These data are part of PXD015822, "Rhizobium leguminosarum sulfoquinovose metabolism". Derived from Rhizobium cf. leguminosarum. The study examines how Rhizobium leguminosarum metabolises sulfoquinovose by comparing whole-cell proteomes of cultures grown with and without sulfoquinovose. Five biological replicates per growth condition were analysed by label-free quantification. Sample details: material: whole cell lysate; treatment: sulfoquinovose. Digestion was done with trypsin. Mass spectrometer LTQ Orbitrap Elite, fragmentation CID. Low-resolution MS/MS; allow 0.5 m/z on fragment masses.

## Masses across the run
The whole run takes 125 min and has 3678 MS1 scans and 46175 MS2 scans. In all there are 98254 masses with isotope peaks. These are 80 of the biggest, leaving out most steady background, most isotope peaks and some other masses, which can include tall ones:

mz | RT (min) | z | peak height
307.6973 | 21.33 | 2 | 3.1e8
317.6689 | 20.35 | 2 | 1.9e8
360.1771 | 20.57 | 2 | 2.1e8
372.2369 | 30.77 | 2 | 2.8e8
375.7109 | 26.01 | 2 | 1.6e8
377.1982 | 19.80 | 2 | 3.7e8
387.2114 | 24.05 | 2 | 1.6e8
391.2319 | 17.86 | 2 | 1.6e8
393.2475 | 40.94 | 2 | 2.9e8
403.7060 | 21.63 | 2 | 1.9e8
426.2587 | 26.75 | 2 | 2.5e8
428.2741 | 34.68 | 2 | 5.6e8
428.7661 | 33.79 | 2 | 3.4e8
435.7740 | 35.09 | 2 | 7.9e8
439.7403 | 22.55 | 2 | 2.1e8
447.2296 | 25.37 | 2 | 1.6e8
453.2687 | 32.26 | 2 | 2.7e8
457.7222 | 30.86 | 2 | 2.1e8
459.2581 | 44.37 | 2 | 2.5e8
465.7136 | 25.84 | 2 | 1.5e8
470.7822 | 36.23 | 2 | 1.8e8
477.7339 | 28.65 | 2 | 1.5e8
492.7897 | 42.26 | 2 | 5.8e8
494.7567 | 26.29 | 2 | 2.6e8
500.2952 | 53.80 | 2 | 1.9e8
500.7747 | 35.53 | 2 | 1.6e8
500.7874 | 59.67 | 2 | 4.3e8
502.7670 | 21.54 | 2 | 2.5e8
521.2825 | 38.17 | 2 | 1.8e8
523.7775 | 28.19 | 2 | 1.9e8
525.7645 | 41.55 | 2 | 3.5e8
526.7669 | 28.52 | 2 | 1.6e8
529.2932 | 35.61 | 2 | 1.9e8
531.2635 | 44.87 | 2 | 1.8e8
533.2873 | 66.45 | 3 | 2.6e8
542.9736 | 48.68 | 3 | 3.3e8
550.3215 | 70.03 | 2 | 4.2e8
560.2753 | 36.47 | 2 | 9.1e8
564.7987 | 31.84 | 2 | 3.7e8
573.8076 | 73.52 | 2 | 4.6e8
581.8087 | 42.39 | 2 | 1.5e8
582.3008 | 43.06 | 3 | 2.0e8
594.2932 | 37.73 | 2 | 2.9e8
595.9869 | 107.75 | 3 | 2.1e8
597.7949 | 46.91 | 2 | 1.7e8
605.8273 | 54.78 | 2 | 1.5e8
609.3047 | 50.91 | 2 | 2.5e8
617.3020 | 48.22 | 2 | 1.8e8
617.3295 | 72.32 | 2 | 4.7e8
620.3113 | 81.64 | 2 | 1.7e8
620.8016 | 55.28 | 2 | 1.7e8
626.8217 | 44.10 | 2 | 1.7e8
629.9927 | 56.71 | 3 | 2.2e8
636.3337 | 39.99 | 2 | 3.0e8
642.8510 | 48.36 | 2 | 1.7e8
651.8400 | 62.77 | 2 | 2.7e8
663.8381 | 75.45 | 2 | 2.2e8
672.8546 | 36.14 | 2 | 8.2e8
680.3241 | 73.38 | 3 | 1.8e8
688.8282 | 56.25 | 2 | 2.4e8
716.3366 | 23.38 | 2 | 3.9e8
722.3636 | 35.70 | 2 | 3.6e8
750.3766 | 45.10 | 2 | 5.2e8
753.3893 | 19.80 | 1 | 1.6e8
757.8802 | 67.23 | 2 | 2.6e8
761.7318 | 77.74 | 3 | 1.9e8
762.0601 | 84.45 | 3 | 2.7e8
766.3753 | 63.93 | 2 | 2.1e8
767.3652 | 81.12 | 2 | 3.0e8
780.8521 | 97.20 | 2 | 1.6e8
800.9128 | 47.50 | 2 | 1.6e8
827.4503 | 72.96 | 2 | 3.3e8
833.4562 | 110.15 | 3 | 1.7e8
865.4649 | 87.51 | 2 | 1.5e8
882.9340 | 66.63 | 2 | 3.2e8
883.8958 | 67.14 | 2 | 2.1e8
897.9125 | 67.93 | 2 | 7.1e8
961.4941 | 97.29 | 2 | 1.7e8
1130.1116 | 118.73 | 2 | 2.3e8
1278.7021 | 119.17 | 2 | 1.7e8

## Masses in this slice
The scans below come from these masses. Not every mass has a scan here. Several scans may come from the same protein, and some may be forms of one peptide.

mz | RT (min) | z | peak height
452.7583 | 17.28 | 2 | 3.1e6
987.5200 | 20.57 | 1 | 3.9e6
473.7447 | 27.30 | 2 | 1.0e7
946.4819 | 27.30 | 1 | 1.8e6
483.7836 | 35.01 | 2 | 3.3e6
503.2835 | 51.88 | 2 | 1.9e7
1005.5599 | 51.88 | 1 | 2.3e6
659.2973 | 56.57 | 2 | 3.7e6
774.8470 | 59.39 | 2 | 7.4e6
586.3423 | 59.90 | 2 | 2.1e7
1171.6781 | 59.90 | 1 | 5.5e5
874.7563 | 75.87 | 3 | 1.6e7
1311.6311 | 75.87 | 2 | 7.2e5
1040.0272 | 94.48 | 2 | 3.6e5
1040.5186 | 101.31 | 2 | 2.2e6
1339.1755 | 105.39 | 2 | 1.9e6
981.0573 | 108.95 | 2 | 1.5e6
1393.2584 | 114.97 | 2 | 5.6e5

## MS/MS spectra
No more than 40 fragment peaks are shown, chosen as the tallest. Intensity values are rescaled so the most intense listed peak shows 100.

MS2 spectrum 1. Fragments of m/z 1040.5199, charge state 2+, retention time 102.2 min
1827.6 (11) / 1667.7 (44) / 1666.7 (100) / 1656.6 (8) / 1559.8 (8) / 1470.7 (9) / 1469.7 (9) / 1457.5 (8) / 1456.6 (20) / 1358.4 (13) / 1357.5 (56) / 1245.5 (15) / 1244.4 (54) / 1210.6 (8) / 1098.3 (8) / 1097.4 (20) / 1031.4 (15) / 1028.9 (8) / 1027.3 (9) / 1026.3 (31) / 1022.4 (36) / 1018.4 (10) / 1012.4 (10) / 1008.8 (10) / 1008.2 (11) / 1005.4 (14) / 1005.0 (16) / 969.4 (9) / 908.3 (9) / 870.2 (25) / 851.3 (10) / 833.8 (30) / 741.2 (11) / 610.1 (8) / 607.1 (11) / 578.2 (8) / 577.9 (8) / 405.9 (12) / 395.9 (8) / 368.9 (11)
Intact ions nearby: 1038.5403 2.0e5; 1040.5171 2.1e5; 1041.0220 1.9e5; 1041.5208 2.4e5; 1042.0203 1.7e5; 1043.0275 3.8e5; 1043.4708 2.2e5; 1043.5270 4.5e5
First choice: QEGVPLVIFAGVEYGN[+0.9840]GSSR - 95%
Peak labels:
m/z 405.9: y4
m/z 577.9: y6
m/z 741.2: y7
m/z 870.2: y8
m/z 969.4: y9
m/z 1026.3: y10
m/z 1097.4: y11
m/z 1244.4: y12
m/z 1357.5: y13
m/z 1456.6: y14
m/z 1666.7: y16
m/z 833.8: y16^2
m/z 1210.6: b12
m/z 1559.8: b15
m/z 395.9: b4-18
m/z 607.1: b6-17
m/z 1656.6: b16-18
m/z 1031.4: precursor-18^2
m/z 1027.3: y10 13C
m/z 1098.3: y11 13C
m/z 1245.5: y12 13C
m/z 1358.4: y13 13C
m/z 1457.5: y14 13C
m/z 1667.7: y16 13C

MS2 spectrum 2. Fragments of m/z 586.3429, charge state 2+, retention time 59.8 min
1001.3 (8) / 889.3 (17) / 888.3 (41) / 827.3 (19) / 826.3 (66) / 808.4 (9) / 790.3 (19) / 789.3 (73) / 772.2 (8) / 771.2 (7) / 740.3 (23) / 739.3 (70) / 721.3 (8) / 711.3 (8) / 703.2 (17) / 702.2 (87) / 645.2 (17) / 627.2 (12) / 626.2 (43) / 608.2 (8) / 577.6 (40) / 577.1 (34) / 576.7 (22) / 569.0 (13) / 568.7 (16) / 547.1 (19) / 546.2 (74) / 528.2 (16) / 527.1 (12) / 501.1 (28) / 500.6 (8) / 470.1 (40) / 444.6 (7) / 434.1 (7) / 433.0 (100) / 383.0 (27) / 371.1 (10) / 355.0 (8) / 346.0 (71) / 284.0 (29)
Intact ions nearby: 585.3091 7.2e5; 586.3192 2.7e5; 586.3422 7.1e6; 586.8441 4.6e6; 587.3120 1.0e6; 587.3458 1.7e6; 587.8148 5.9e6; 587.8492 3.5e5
First choice: GLIVSGVLSGNR - 99%
Peak labels:
m/z 346.0: y3
m/z 433.0: y4
m/z 546.2: y5
m/z 645.2: y6
m/z 702.2: y7
m/z 789.3: y8
m/z 888.3: y9
m/z 444.6: y9^2
m/z 1001.3: y10
m/z 501.1: y10^2
m/z 284.0: b3
m/z 383.0: b4
m/z 470.1: b5
m/z 527.1: b6
m/z 626.2: b7
m/z 739.3: b8
m/z 826.3: b9
m/z 528.2: y5-18
m/z 771.2: y8-18
m/z 772.2: y8-17
m/z 608.2: b7-18
m/z 721.3: b8-18
m/z 808.4: b9-18
m/z 355.0: a4
m/z 711.3: a8
m/z 577.6: precursor-18^2
m/z 434.1: y4 13C
m/z 547.1: y5 13C
m/z 703.2: y7 13C
m/z 740.3: b8 13C
m/z 790.3: y8 13C
m/z 827.3: b9 13C
m/z 889.3: y9 13C

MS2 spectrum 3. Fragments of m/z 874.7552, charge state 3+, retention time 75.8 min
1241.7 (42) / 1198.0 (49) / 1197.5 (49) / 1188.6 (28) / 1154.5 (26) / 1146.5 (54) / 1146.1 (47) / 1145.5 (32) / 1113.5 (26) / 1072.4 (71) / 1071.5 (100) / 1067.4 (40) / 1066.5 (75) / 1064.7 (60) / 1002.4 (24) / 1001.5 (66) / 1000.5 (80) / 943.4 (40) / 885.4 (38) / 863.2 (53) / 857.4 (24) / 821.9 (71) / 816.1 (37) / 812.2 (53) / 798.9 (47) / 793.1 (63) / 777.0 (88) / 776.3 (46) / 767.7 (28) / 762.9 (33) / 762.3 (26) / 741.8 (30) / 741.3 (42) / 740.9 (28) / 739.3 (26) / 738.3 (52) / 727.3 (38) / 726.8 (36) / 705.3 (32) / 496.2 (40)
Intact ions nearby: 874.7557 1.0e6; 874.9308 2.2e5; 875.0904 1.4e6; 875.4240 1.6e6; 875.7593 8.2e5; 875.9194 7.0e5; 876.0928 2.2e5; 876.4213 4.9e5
First choice: AASPAGAYLIDHDVAVADFNQYGTR - 90%
Peak labels:
m/z 496.2: y4
m/z 738.3: y6
m/z 885.4: y7
m/z 1000.5: y8
m/z 1071.5: y9
m/z 1241.7: y11
m/z 1113.5: y20^2
m/z 1197.5: y22^2
m/z 727.3: b15^2
m/z 776.3: b16^2
m/z 812.2: b17^2
m/z 943.4: b19^2
m/z 1145.5: b22^2
m/z 767.7: b16-18^2 or b16-17^2
m/z 739.3: y6 13C
m/z 1072.4: y9 13C

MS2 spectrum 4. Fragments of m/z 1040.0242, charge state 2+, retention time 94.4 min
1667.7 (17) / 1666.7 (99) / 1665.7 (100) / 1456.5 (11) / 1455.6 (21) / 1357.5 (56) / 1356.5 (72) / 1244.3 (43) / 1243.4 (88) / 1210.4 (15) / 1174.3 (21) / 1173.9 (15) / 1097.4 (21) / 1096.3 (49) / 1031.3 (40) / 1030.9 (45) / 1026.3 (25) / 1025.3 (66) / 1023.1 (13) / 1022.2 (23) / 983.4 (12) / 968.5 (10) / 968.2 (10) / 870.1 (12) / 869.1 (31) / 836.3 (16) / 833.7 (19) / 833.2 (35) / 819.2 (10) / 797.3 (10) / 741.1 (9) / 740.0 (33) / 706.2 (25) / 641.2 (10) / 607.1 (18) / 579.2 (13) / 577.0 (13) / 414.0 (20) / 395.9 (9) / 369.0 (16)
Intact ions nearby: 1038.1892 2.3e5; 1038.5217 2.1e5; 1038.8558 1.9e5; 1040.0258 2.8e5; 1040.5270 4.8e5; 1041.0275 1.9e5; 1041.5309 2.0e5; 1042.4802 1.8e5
First choice: QEGVPLVIFAGVEYGNGSSR - 99%
Peak labels:
m/z 577.0: y6
m/z 740.0: y7
m/z 869.1: y8
m/z 968.2: y9
m/z 1025.3: y10
m/z 1096.3: y11
m/z 1243.4: y12
m/z 1356.5: y13
m/z 1455.6: y14
m/z 1665.7: y16
m/z 833.2: y16^2
m/z 414.0: b4
m/z 836.3: b8
m/z 983.4: b9
m/z 1210.4: b12
m/z 395.9: b4-18
m/z 607.1: b6-17
m/z 706.2: b7-17
m/z 819.2: b8-17
m/z 1030.9: precursor-18^2
m/z 741.1: y7 13C
m/z 870.1: y8 13C
m/z 1026.3: y10 13C
m/z 1097.4: y11 13C
m/z 1244.3: y12 13C
m/z 1357.5: y13 13C
m/z 1456.5: y14 13C
m/z 1666.7: y16 13C

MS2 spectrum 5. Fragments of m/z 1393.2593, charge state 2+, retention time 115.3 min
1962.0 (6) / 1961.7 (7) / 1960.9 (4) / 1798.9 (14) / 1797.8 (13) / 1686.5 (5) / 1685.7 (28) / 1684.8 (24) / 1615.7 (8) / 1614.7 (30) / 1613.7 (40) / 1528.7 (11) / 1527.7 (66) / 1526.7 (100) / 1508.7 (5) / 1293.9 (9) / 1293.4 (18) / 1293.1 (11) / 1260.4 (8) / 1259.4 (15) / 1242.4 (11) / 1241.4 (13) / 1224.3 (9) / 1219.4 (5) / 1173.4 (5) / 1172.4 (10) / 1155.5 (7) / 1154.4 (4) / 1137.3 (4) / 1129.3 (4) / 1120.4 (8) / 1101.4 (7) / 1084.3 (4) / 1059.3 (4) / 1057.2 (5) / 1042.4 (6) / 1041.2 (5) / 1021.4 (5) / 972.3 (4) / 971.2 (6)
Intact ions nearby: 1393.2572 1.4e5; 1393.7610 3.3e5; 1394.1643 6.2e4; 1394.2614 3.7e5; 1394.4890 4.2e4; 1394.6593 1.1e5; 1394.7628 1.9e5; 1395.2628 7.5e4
First choice: ISPDVQANYLASPPLVVAYALAGTVQK - 90%
Peak labels:
m/z 1021.4: y10
m/z 1120.4: y11
m/z 1219.4: y12
m/z 1526.7: y15
m/z 1613.7: y16
m/z 1684.8: y17
m/z 1797.8: y18
m/z 1960.9: y19
m/z 1293.4: y25^2
m/z 1101.4: b10
m/z 1172.4: b11
m/z 1259.4: b12
m/z 1508.7: y15-18
m/z 971.2: b9-17
m/z 1084.3: b10-17
m/z 1154.4: b11-18
m/z 1155.5: b11-17
m/z 1241.4: b12-18
m/z 972.3: b9-17 13C
m/z 1173.4: b11 13C
m/z 1260.4: b12 13C
m/z 1527.7: y15 13C
m/z 1614.7: y16 13C
m/z 1685.7: y17 13C
m/z 1798.9: y18 13C

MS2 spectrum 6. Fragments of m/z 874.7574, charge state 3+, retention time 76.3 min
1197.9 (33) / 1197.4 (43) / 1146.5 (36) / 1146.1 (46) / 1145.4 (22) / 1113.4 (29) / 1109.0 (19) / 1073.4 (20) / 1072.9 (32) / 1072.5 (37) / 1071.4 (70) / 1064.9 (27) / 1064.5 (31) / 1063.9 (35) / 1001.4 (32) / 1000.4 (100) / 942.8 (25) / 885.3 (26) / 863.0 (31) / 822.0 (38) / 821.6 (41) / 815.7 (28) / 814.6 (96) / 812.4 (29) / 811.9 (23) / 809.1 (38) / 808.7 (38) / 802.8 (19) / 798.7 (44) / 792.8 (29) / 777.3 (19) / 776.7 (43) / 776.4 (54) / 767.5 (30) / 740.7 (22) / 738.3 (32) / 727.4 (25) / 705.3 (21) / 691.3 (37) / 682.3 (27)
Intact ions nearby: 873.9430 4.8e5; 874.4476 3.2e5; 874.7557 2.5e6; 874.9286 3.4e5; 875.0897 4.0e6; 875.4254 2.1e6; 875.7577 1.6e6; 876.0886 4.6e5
The same precursor as scan 3. The peaks in common include scan 3's b17^2, b22^2, y6, y7, y8, y9, y20^2 and y22^2.
First choice: AASPAGAYLIDHDVAVADFNQYGTR - 90%
Peak labels:
m/z 738.3: y6
m/z 885.3: y7
m/z 1000.4: y8
m/z 1071.4: y9
m/z 1113.4: y20^2
m/z 1197.4: y22^2
m/z 798.7: y22^3
m/z 691.3: b14^2
m/z 776.4: b16^2
m/z 812.4: b17^2
m/z 942.8: b19^2
m/z 1063.9: b21^2
m/z 1145.4: b22^2
m/z 682.3: b14-18^2
m/z 767.5: b16-18^2
m/z 802.8: b17-18^2
m/z 1001.4: y8 13C
m/z 1072.5: y9 13C

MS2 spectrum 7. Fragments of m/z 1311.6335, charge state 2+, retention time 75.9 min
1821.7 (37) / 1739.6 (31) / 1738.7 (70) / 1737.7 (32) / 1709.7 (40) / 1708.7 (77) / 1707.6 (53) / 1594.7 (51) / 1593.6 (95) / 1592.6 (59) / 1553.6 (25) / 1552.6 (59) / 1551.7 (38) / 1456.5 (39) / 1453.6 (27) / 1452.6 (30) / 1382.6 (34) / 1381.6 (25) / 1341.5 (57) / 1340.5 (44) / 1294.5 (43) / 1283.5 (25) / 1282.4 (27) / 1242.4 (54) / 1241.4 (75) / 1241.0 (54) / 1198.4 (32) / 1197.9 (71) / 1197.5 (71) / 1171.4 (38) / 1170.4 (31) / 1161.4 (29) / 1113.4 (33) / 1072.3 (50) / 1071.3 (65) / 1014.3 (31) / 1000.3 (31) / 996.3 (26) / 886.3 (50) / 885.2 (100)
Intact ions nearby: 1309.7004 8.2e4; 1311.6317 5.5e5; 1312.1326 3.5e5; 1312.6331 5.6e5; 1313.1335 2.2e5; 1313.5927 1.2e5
The same neutral mass as scan 6, at another charge and at about the same time. Recurring here: that scan's y7, y8, y9, y20^2 and y22^2.
First choice: AASPAGAYLIDHDVAVADFNQYGTR - 90%
Peak labels:
m/z 885.2: y7
m/z 1000.3: y8
m/z 1071.3: y9
m/z 1170.4: y10
m/z 1241.4: y11
m/z 1340.5: y12
m/z 1592.6: y14
m/z 1707.6: y15
m/z 1113.4: y20^2
m/z 1197.5: y22^2
m/z 1282.4: b13
m/z 1381.6: b14
m/z 1452.6: b15
m/z 1551.7: b16
m/z 1737.7: b18
m/z 886.3: y7 13C
m/z 1072.3: y9 13C
m/z 1242.4: y11 13C
m/z 1283.5: b13 13C
m/z 1453.6: b15 13C

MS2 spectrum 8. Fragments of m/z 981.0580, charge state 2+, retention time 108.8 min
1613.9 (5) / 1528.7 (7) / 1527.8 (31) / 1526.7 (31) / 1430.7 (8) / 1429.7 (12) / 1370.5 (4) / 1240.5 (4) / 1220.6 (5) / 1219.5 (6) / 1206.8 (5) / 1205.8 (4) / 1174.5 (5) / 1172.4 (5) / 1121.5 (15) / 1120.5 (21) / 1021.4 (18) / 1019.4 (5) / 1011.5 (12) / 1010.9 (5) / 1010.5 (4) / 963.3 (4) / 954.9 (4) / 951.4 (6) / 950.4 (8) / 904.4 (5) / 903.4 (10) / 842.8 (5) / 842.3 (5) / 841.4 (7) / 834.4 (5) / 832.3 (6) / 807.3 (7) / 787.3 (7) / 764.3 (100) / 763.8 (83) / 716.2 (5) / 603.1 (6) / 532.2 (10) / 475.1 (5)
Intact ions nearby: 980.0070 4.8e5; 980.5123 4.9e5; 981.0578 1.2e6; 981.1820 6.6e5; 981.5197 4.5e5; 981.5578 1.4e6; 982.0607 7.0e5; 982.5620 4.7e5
Relative to scan 5, the neutral mass is about 824.40 Da lighter. The peaks in common include scan 5's y10, y11, y12, y15 and y16.
First choice: YLASPPLVVAYALAGTVQK - 99%
Peak labels:
m/z 475.1: y4
m/z 603.1: y6
m/z 716.2: y7
m/z 787.3: y8
m/z 950.4: y9
m/z 1021.4: y10
m/z 1120.5: y11
m/z 1219.5: y12
m/z 1526.7: y15
m/z 764.3: y15^2
m/z 1613.9: y16
m/z 807.3: y16^2
m/z 842.8: y17^2
m/z 841.4: b8
m/z 1011.5: b10
m/z 1174.5: b11
m/z 532.2: b5 or y5
m/z 1429.7: y14 or b14
m/z 951.4: y9 13C
m/z 1121.5: y11 13C
m/z 1220.6: y12 13C
m/z 1527.8: y15 13C

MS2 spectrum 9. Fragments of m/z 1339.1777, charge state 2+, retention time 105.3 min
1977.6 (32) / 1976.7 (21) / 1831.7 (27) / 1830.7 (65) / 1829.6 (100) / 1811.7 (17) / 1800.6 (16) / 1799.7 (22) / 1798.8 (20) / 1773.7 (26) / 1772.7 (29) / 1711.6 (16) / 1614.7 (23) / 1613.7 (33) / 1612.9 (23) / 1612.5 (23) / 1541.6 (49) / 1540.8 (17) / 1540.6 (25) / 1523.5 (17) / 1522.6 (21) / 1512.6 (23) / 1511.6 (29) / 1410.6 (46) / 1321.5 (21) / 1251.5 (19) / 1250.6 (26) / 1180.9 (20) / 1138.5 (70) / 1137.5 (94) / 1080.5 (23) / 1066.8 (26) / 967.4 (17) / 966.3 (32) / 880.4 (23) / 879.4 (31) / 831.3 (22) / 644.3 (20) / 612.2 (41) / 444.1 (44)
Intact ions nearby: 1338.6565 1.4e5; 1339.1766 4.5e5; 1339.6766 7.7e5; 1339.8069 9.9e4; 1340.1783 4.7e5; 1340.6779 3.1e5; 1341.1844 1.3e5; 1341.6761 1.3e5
First choice: LGFNLVGFGC[+57.0215]TTC[+57.0215]IGNSGPLPAPISK - 99%
Peak labels:
m/z 444.1: y4
m/z 612.2: y6
m/z 879.4: y9
m/z 966.3: y10
m/z 1080.5: y11
m/z 1137.5: y12
m/z 1250.6: y13
m/z 1410.6: y14
m/z 1511.6: y15
m/z 1612.5: y16
m/z 1772.7: y17
m/z 1829.6: y18
m/z 1976.7: y19
m/z 1066.8: y21^2
m/z 1180.9: y23^2
m/z 644.3: b6
m/z 1540.6: b14
m/z 1711.6: b16
m/z 1798.8: b17
m/z 1811.7: y18-18
m/z 831.3: b8-17
m/z 1522.6: b14-18
m/z 967.4: y10 13C
m/z 1138.5: y12 13C
m/z 1251.5: y13 13C
m/z 1512.6: y15 13C
m/z 1523.5: b14-18 13C
m/z 1773.7: y17 13C
m/z 1799.7: b17 13C
m/z 1830.7: y18 13C
m/z 1977.6: y19 13C

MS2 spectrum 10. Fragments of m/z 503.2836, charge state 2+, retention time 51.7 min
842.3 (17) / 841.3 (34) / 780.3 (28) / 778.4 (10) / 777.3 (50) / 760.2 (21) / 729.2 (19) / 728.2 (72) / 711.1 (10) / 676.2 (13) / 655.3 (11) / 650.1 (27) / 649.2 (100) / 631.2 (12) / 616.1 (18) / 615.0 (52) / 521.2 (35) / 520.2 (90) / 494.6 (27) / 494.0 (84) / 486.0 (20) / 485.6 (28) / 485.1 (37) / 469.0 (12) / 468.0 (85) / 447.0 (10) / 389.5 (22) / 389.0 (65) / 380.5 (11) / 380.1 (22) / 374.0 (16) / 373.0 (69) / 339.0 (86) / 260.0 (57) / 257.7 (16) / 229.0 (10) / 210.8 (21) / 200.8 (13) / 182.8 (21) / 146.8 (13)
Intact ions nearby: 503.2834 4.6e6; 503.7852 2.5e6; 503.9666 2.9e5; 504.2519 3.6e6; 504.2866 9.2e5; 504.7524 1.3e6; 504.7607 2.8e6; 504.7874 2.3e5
First choice: EVQEFILK - 99%
Peak labels:
m/z 146.8: y1
m/z 260.0: y2
m/z 373.0: y3
m/z 520.2: y4
m/z 649.2: y5
m/z 777.3: y6
m/z 389.0: y6^2
m/z 229.0: b2
m/z 631.2: y5-18
m/z 760.2: y6-17
m/z 210.8: b2-18
m/z 339.0: b3-18
m/z 468.0: b4-18
m/z 728.2: b6-18
m/z 841.3: b7-18
m/z 200.8: a2
m/z 494.0: precursor-18^2
m/z 374.0: y3 13C
m/z 469.0: b4-18 13C
m/z 521.2: y4 13C
m/z 650.1: y5 13C
m/z 778.4: y6 13C

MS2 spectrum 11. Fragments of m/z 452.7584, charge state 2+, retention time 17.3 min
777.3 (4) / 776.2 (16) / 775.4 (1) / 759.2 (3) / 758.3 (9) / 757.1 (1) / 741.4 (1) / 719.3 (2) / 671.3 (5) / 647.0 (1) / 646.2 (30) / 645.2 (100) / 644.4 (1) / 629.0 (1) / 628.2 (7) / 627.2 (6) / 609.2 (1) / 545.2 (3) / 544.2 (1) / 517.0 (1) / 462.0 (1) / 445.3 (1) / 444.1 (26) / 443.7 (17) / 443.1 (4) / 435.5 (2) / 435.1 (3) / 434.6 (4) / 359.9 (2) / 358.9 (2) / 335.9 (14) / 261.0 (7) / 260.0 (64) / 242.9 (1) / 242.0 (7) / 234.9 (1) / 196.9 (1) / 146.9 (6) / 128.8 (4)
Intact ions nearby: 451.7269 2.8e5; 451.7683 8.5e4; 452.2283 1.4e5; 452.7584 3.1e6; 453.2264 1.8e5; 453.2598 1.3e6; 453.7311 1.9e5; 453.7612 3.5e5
First choice: KGTGVSDIK - 99%
Peak labels:
m/z 146.9: y1
m/z 260.0: y2
m/z 719.3: y7
m/z 776.2: y8
m/z 443.1: b5
m/z 645.2: b7
m/z 758.3: b8
m/z 242.0: y2-18
m/z 627.2: b7-18
m/z 628.2: b7-17
m/z 443.7: precursor-18^2
m/z 646.2: b7 13C
m/z 777.3: y8 13C

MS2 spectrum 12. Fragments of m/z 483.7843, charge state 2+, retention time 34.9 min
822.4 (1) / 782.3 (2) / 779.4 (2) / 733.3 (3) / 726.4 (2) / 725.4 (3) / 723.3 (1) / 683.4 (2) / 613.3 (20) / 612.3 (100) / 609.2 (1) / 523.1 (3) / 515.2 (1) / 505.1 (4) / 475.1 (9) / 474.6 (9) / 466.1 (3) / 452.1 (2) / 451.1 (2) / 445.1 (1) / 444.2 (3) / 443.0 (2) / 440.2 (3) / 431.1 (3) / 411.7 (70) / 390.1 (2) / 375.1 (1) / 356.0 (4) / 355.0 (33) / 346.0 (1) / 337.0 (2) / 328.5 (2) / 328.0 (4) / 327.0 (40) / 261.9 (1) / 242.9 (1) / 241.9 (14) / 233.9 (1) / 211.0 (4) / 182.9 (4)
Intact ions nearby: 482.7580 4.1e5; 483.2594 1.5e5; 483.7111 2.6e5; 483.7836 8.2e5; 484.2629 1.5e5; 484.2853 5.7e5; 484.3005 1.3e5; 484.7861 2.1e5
First choice: SGPLPAPISK - 99%
Peak labels:
m/z 444.2: y4
m/z 612.3: y6
m/z 725.4: y7
m/z 411.7: y8^2
m/z 440.2: y9^2
m/z 241.9: b3
m/z 355.0: b4
m/z 452.1: b5
m/z 523.1: b6
m/z 733.3: b8
m/z 505.1: b6-18
m/z 327.0: a4
m/z 474.6: precursor-18^2
m/z 356.0: b4 13C
m/z 613.3: y6 13C
m/z 726.4: y7 13C

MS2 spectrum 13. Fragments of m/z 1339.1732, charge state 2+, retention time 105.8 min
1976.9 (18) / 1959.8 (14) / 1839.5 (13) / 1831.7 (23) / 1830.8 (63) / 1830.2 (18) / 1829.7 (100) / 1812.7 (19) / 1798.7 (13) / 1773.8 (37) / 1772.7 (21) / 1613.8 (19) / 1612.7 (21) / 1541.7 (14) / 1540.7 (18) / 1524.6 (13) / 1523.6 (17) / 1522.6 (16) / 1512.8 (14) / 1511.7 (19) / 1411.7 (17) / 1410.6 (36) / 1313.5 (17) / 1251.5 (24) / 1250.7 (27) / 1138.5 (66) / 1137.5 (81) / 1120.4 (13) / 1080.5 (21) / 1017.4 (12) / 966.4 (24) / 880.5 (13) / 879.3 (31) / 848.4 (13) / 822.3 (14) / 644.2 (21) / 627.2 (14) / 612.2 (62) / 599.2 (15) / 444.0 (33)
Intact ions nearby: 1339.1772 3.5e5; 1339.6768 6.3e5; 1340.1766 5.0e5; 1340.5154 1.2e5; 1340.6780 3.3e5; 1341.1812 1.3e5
Same precursor as scan 9. Recurring here: that scan's y12, y13, y14, y15, y16, y17, y18 and y19.
First choice: LGFNLVGFGC[+57.0215]TTC[+57.0215]IGNSGPLPAPISK - 99%
Peak labels:
m/z 444.0: y4
m/z 612.2: y6
m/z 822.3: y8
m/z 879.3: y9
m/z 966.4: y10
m/z 1080.5: y11
m/z 1137.5: y12
m/z 1250.7: y13
m/z 1410.6: y14
m/z 1511.7: y15
m/z 1612.7: y16
m/z 1772.7: y17
m/z 1829.7: y18
m/z 1976.9: y19
m/z 1017.4: y20^2
m/z 644.2: b6
m/z 848.4: b8
m/z 1540.7: b14
m/z 1798.7: b17
m/z 1120.4: y12-17
m/z 1812.7: y18-17
m/z 1959.8: y19-17
m/z 627.2: b6-17
m/z 1522.6: b14-18
m/z 1523.6: b14-17
m/z 880.5: y9 13C
m/z 1138.5: y12 13C
m/z 1251.5: y13 13C
m/z 1411.7: y14 13C
m/z 1512.8: y15 13C
m/z 1524.6: b14-17 13C
m/z 1541.7: b14 13C
m/z 1613.8: y16 13C

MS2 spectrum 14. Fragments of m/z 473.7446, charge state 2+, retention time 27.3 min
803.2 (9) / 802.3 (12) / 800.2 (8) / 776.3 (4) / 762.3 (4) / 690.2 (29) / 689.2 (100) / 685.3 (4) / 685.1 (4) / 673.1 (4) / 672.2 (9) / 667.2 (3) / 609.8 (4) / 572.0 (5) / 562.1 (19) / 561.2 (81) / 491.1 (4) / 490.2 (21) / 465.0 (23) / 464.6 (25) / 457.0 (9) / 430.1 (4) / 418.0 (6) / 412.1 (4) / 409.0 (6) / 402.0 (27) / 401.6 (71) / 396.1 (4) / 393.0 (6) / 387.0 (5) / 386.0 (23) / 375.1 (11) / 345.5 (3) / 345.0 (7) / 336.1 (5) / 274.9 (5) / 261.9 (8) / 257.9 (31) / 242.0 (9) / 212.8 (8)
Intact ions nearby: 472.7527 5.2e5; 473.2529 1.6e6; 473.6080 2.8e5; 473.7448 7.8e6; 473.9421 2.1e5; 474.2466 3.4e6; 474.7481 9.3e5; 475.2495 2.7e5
First choice: SGLQADLDK - 99%
Peak labels:
m/z 261.9: y2
m/z 375.1: y3
m/z 490.2: y4
m/z 561.2: y5
m/z 689.2: y6
m/z 345.0: y6^2
m/z 802.3: y7
m/z 401.6: y7^2
m/z 430.1: y8^2
m/z 257.9: b3
m/z 386.0: b4
m/z 457.0: b5
m/z 572.0: b6
m/z 685.1: b7
m/z 800.2: b8
m/z 672.2: y6-17
m/z 667.2: b7-18
m/z 464.6: precursor-18^2
m/z 387.0: b4 13C
m/z 491.1: y4 13C
m/z 562.1: y5 13C
m/z 673.1: y6-17 13C
m/z 690.2: y6 13C

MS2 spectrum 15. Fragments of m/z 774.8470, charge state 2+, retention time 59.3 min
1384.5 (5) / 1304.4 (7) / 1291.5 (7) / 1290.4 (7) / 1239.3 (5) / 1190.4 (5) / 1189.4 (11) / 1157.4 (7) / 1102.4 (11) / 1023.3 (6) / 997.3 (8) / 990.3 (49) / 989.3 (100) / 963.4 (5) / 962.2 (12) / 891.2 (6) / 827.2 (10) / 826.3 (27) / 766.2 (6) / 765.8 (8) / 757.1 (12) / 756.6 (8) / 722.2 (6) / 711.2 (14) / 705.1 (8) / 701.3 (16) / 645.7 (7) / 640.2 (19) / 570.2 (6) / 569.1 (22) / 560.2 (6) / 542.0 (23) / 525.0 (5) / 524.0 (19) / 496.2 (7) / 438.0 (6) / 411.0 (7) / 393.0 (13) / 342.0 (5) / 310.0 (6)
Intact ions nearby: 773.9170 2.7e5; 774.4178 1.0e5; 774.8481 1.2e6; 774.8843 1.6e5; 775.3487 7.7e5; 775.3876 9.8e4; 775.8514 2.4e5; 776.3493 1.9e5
First choice: EETSIYDAAMQYK - 99%
Peak labels:
m/z 310.0: y2
m/z 438.0: y3
m/z 569.1: y4
m/z 640.2: y5
m/z 711.2: y6
m/z 826.3: y7
m/z 989.3: y8
m/z 1102.4: y9
m/z 1189.4: y10
m/z 1290.4: y11
m/z 645.7: y11^2
m/z 560.2: b5
m/z 1239.3: b11
m/z 701.3: y12-18^2
m/z 342.0: b3-18
m/z 542.0: b5-18
m/z 705.1: b6-18
m/z 891.2: b8-18
m/z 962.2: b9-18
m/z 1384.5: b12-18
m/z 765.8: precursor-18^2
m/z 570.2: y4 13C
m/z 827.2: y7 13C
m/z 963.4: b9-18 13C
m/z 990.3: y8 13C
m/z 1190.4: y10 13C
m/z 1291.5: y11 13C

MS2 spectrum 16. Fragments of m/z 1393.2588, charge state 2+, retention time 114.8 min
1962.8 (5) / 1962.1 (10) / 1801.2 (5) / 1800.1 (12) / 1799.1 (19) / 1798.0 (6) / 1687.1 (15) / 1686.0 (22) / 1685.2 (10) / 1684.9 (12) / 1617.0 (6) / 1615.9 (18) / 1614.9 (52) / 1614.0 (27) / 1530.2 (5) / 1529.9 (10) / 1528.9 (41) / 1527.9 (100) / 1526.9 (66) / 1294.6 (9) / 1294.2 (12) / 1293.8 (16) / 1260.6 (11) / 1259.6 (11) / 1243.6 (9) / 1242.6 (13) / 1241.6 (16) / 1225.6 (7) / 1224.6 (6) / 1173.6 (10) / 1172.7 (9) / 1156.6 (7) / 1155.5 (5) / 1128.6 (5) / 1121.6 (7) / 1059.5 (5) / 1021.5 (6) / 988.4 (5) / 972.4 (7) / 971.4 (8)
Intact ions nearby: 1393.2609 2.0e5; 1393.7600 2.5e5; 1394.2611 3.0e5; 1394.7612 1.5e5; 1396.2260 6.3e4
Same precursor as scan 5. The peaks in common include that scan's b11, b12, y10, y15, y16, y17 and y18.
First choice: ISPDVQANYLASPPLVVAYALAGTVQK - 60%
Peak labels:
m/z 1021.5: y10
m/z 1526.9: y15
m/z 1614.0: y16
m/z 1684.9: y17
m/z 1798.0: y18
m/z 988.4: b9
m/z 1172.7: b11
m/z 1259.6: b12
m/z 1128.6: y22-18^2
m/z 971.4: b9-17
m/z 1155.5: b11-17
m/z 1241.6: b12-18

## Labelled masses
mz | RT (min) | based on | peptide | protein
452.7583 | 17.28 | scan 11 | KGTGVSDIK | acnA
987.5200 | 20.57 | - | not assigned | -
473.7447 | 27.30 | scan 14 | SGLQADLDK | acnA
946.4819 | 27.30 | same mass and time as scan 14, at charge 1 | SGLQADLDK | acnA
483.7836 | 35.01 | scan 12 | SGPLPAPISK | acnA
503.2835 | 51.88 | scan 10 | EVQEFILK | acnA
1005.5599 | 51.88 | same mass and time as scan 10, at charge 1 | EVQEFILK | acnA
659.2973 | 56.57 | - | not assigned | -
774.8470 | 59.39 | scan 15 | EETSIYDAAMQYK | acnA
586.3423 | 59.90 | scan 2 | GLIVSGVLSGNR | acnA
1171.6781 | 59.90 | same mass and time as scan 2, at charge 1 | GLIVSGVLSGNR | acnA
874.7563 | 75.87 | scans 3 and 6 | AASPAGAYLIDHDVAVADFNQYGTR | acnA
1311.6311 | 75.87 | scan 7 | AASPAGAYLIDHDVAVADFNQYGTR | acnA
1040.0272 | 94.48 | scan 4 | QEGVPLVIFAGVEYGNGSSR | acnA
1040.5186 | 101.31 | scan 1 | QEGVPLVIFAGVEYGN[+0.9840]GSSR | acnA
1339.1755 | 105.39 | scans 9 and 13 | LGFNLVGFGC[+57.0215]TTC[+57.0215]IGNSGPLPAPISK | acnA
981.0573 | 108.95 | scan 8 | YLASPPLVVAYALAGTVQK | acnA
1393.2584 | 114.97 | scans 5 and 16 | ISPDVQANYLASPPLVVAYALAGTVQK | acnA

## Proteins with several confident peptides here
- Scans 1, 2, 3, 4, 5, 6, 7, 8, 9, 10, 11, 12, 13, 14 and 15: 11 peptides of Aconitate hydratase (acnA, A0A7Y2R871, Rhizobium laguerreae). These scans cover residues 485-519, 525-536, 542-568, 595-602, 655-663, 688-712 and 751-783 of its 896 residues. Scan 16 may belong here too.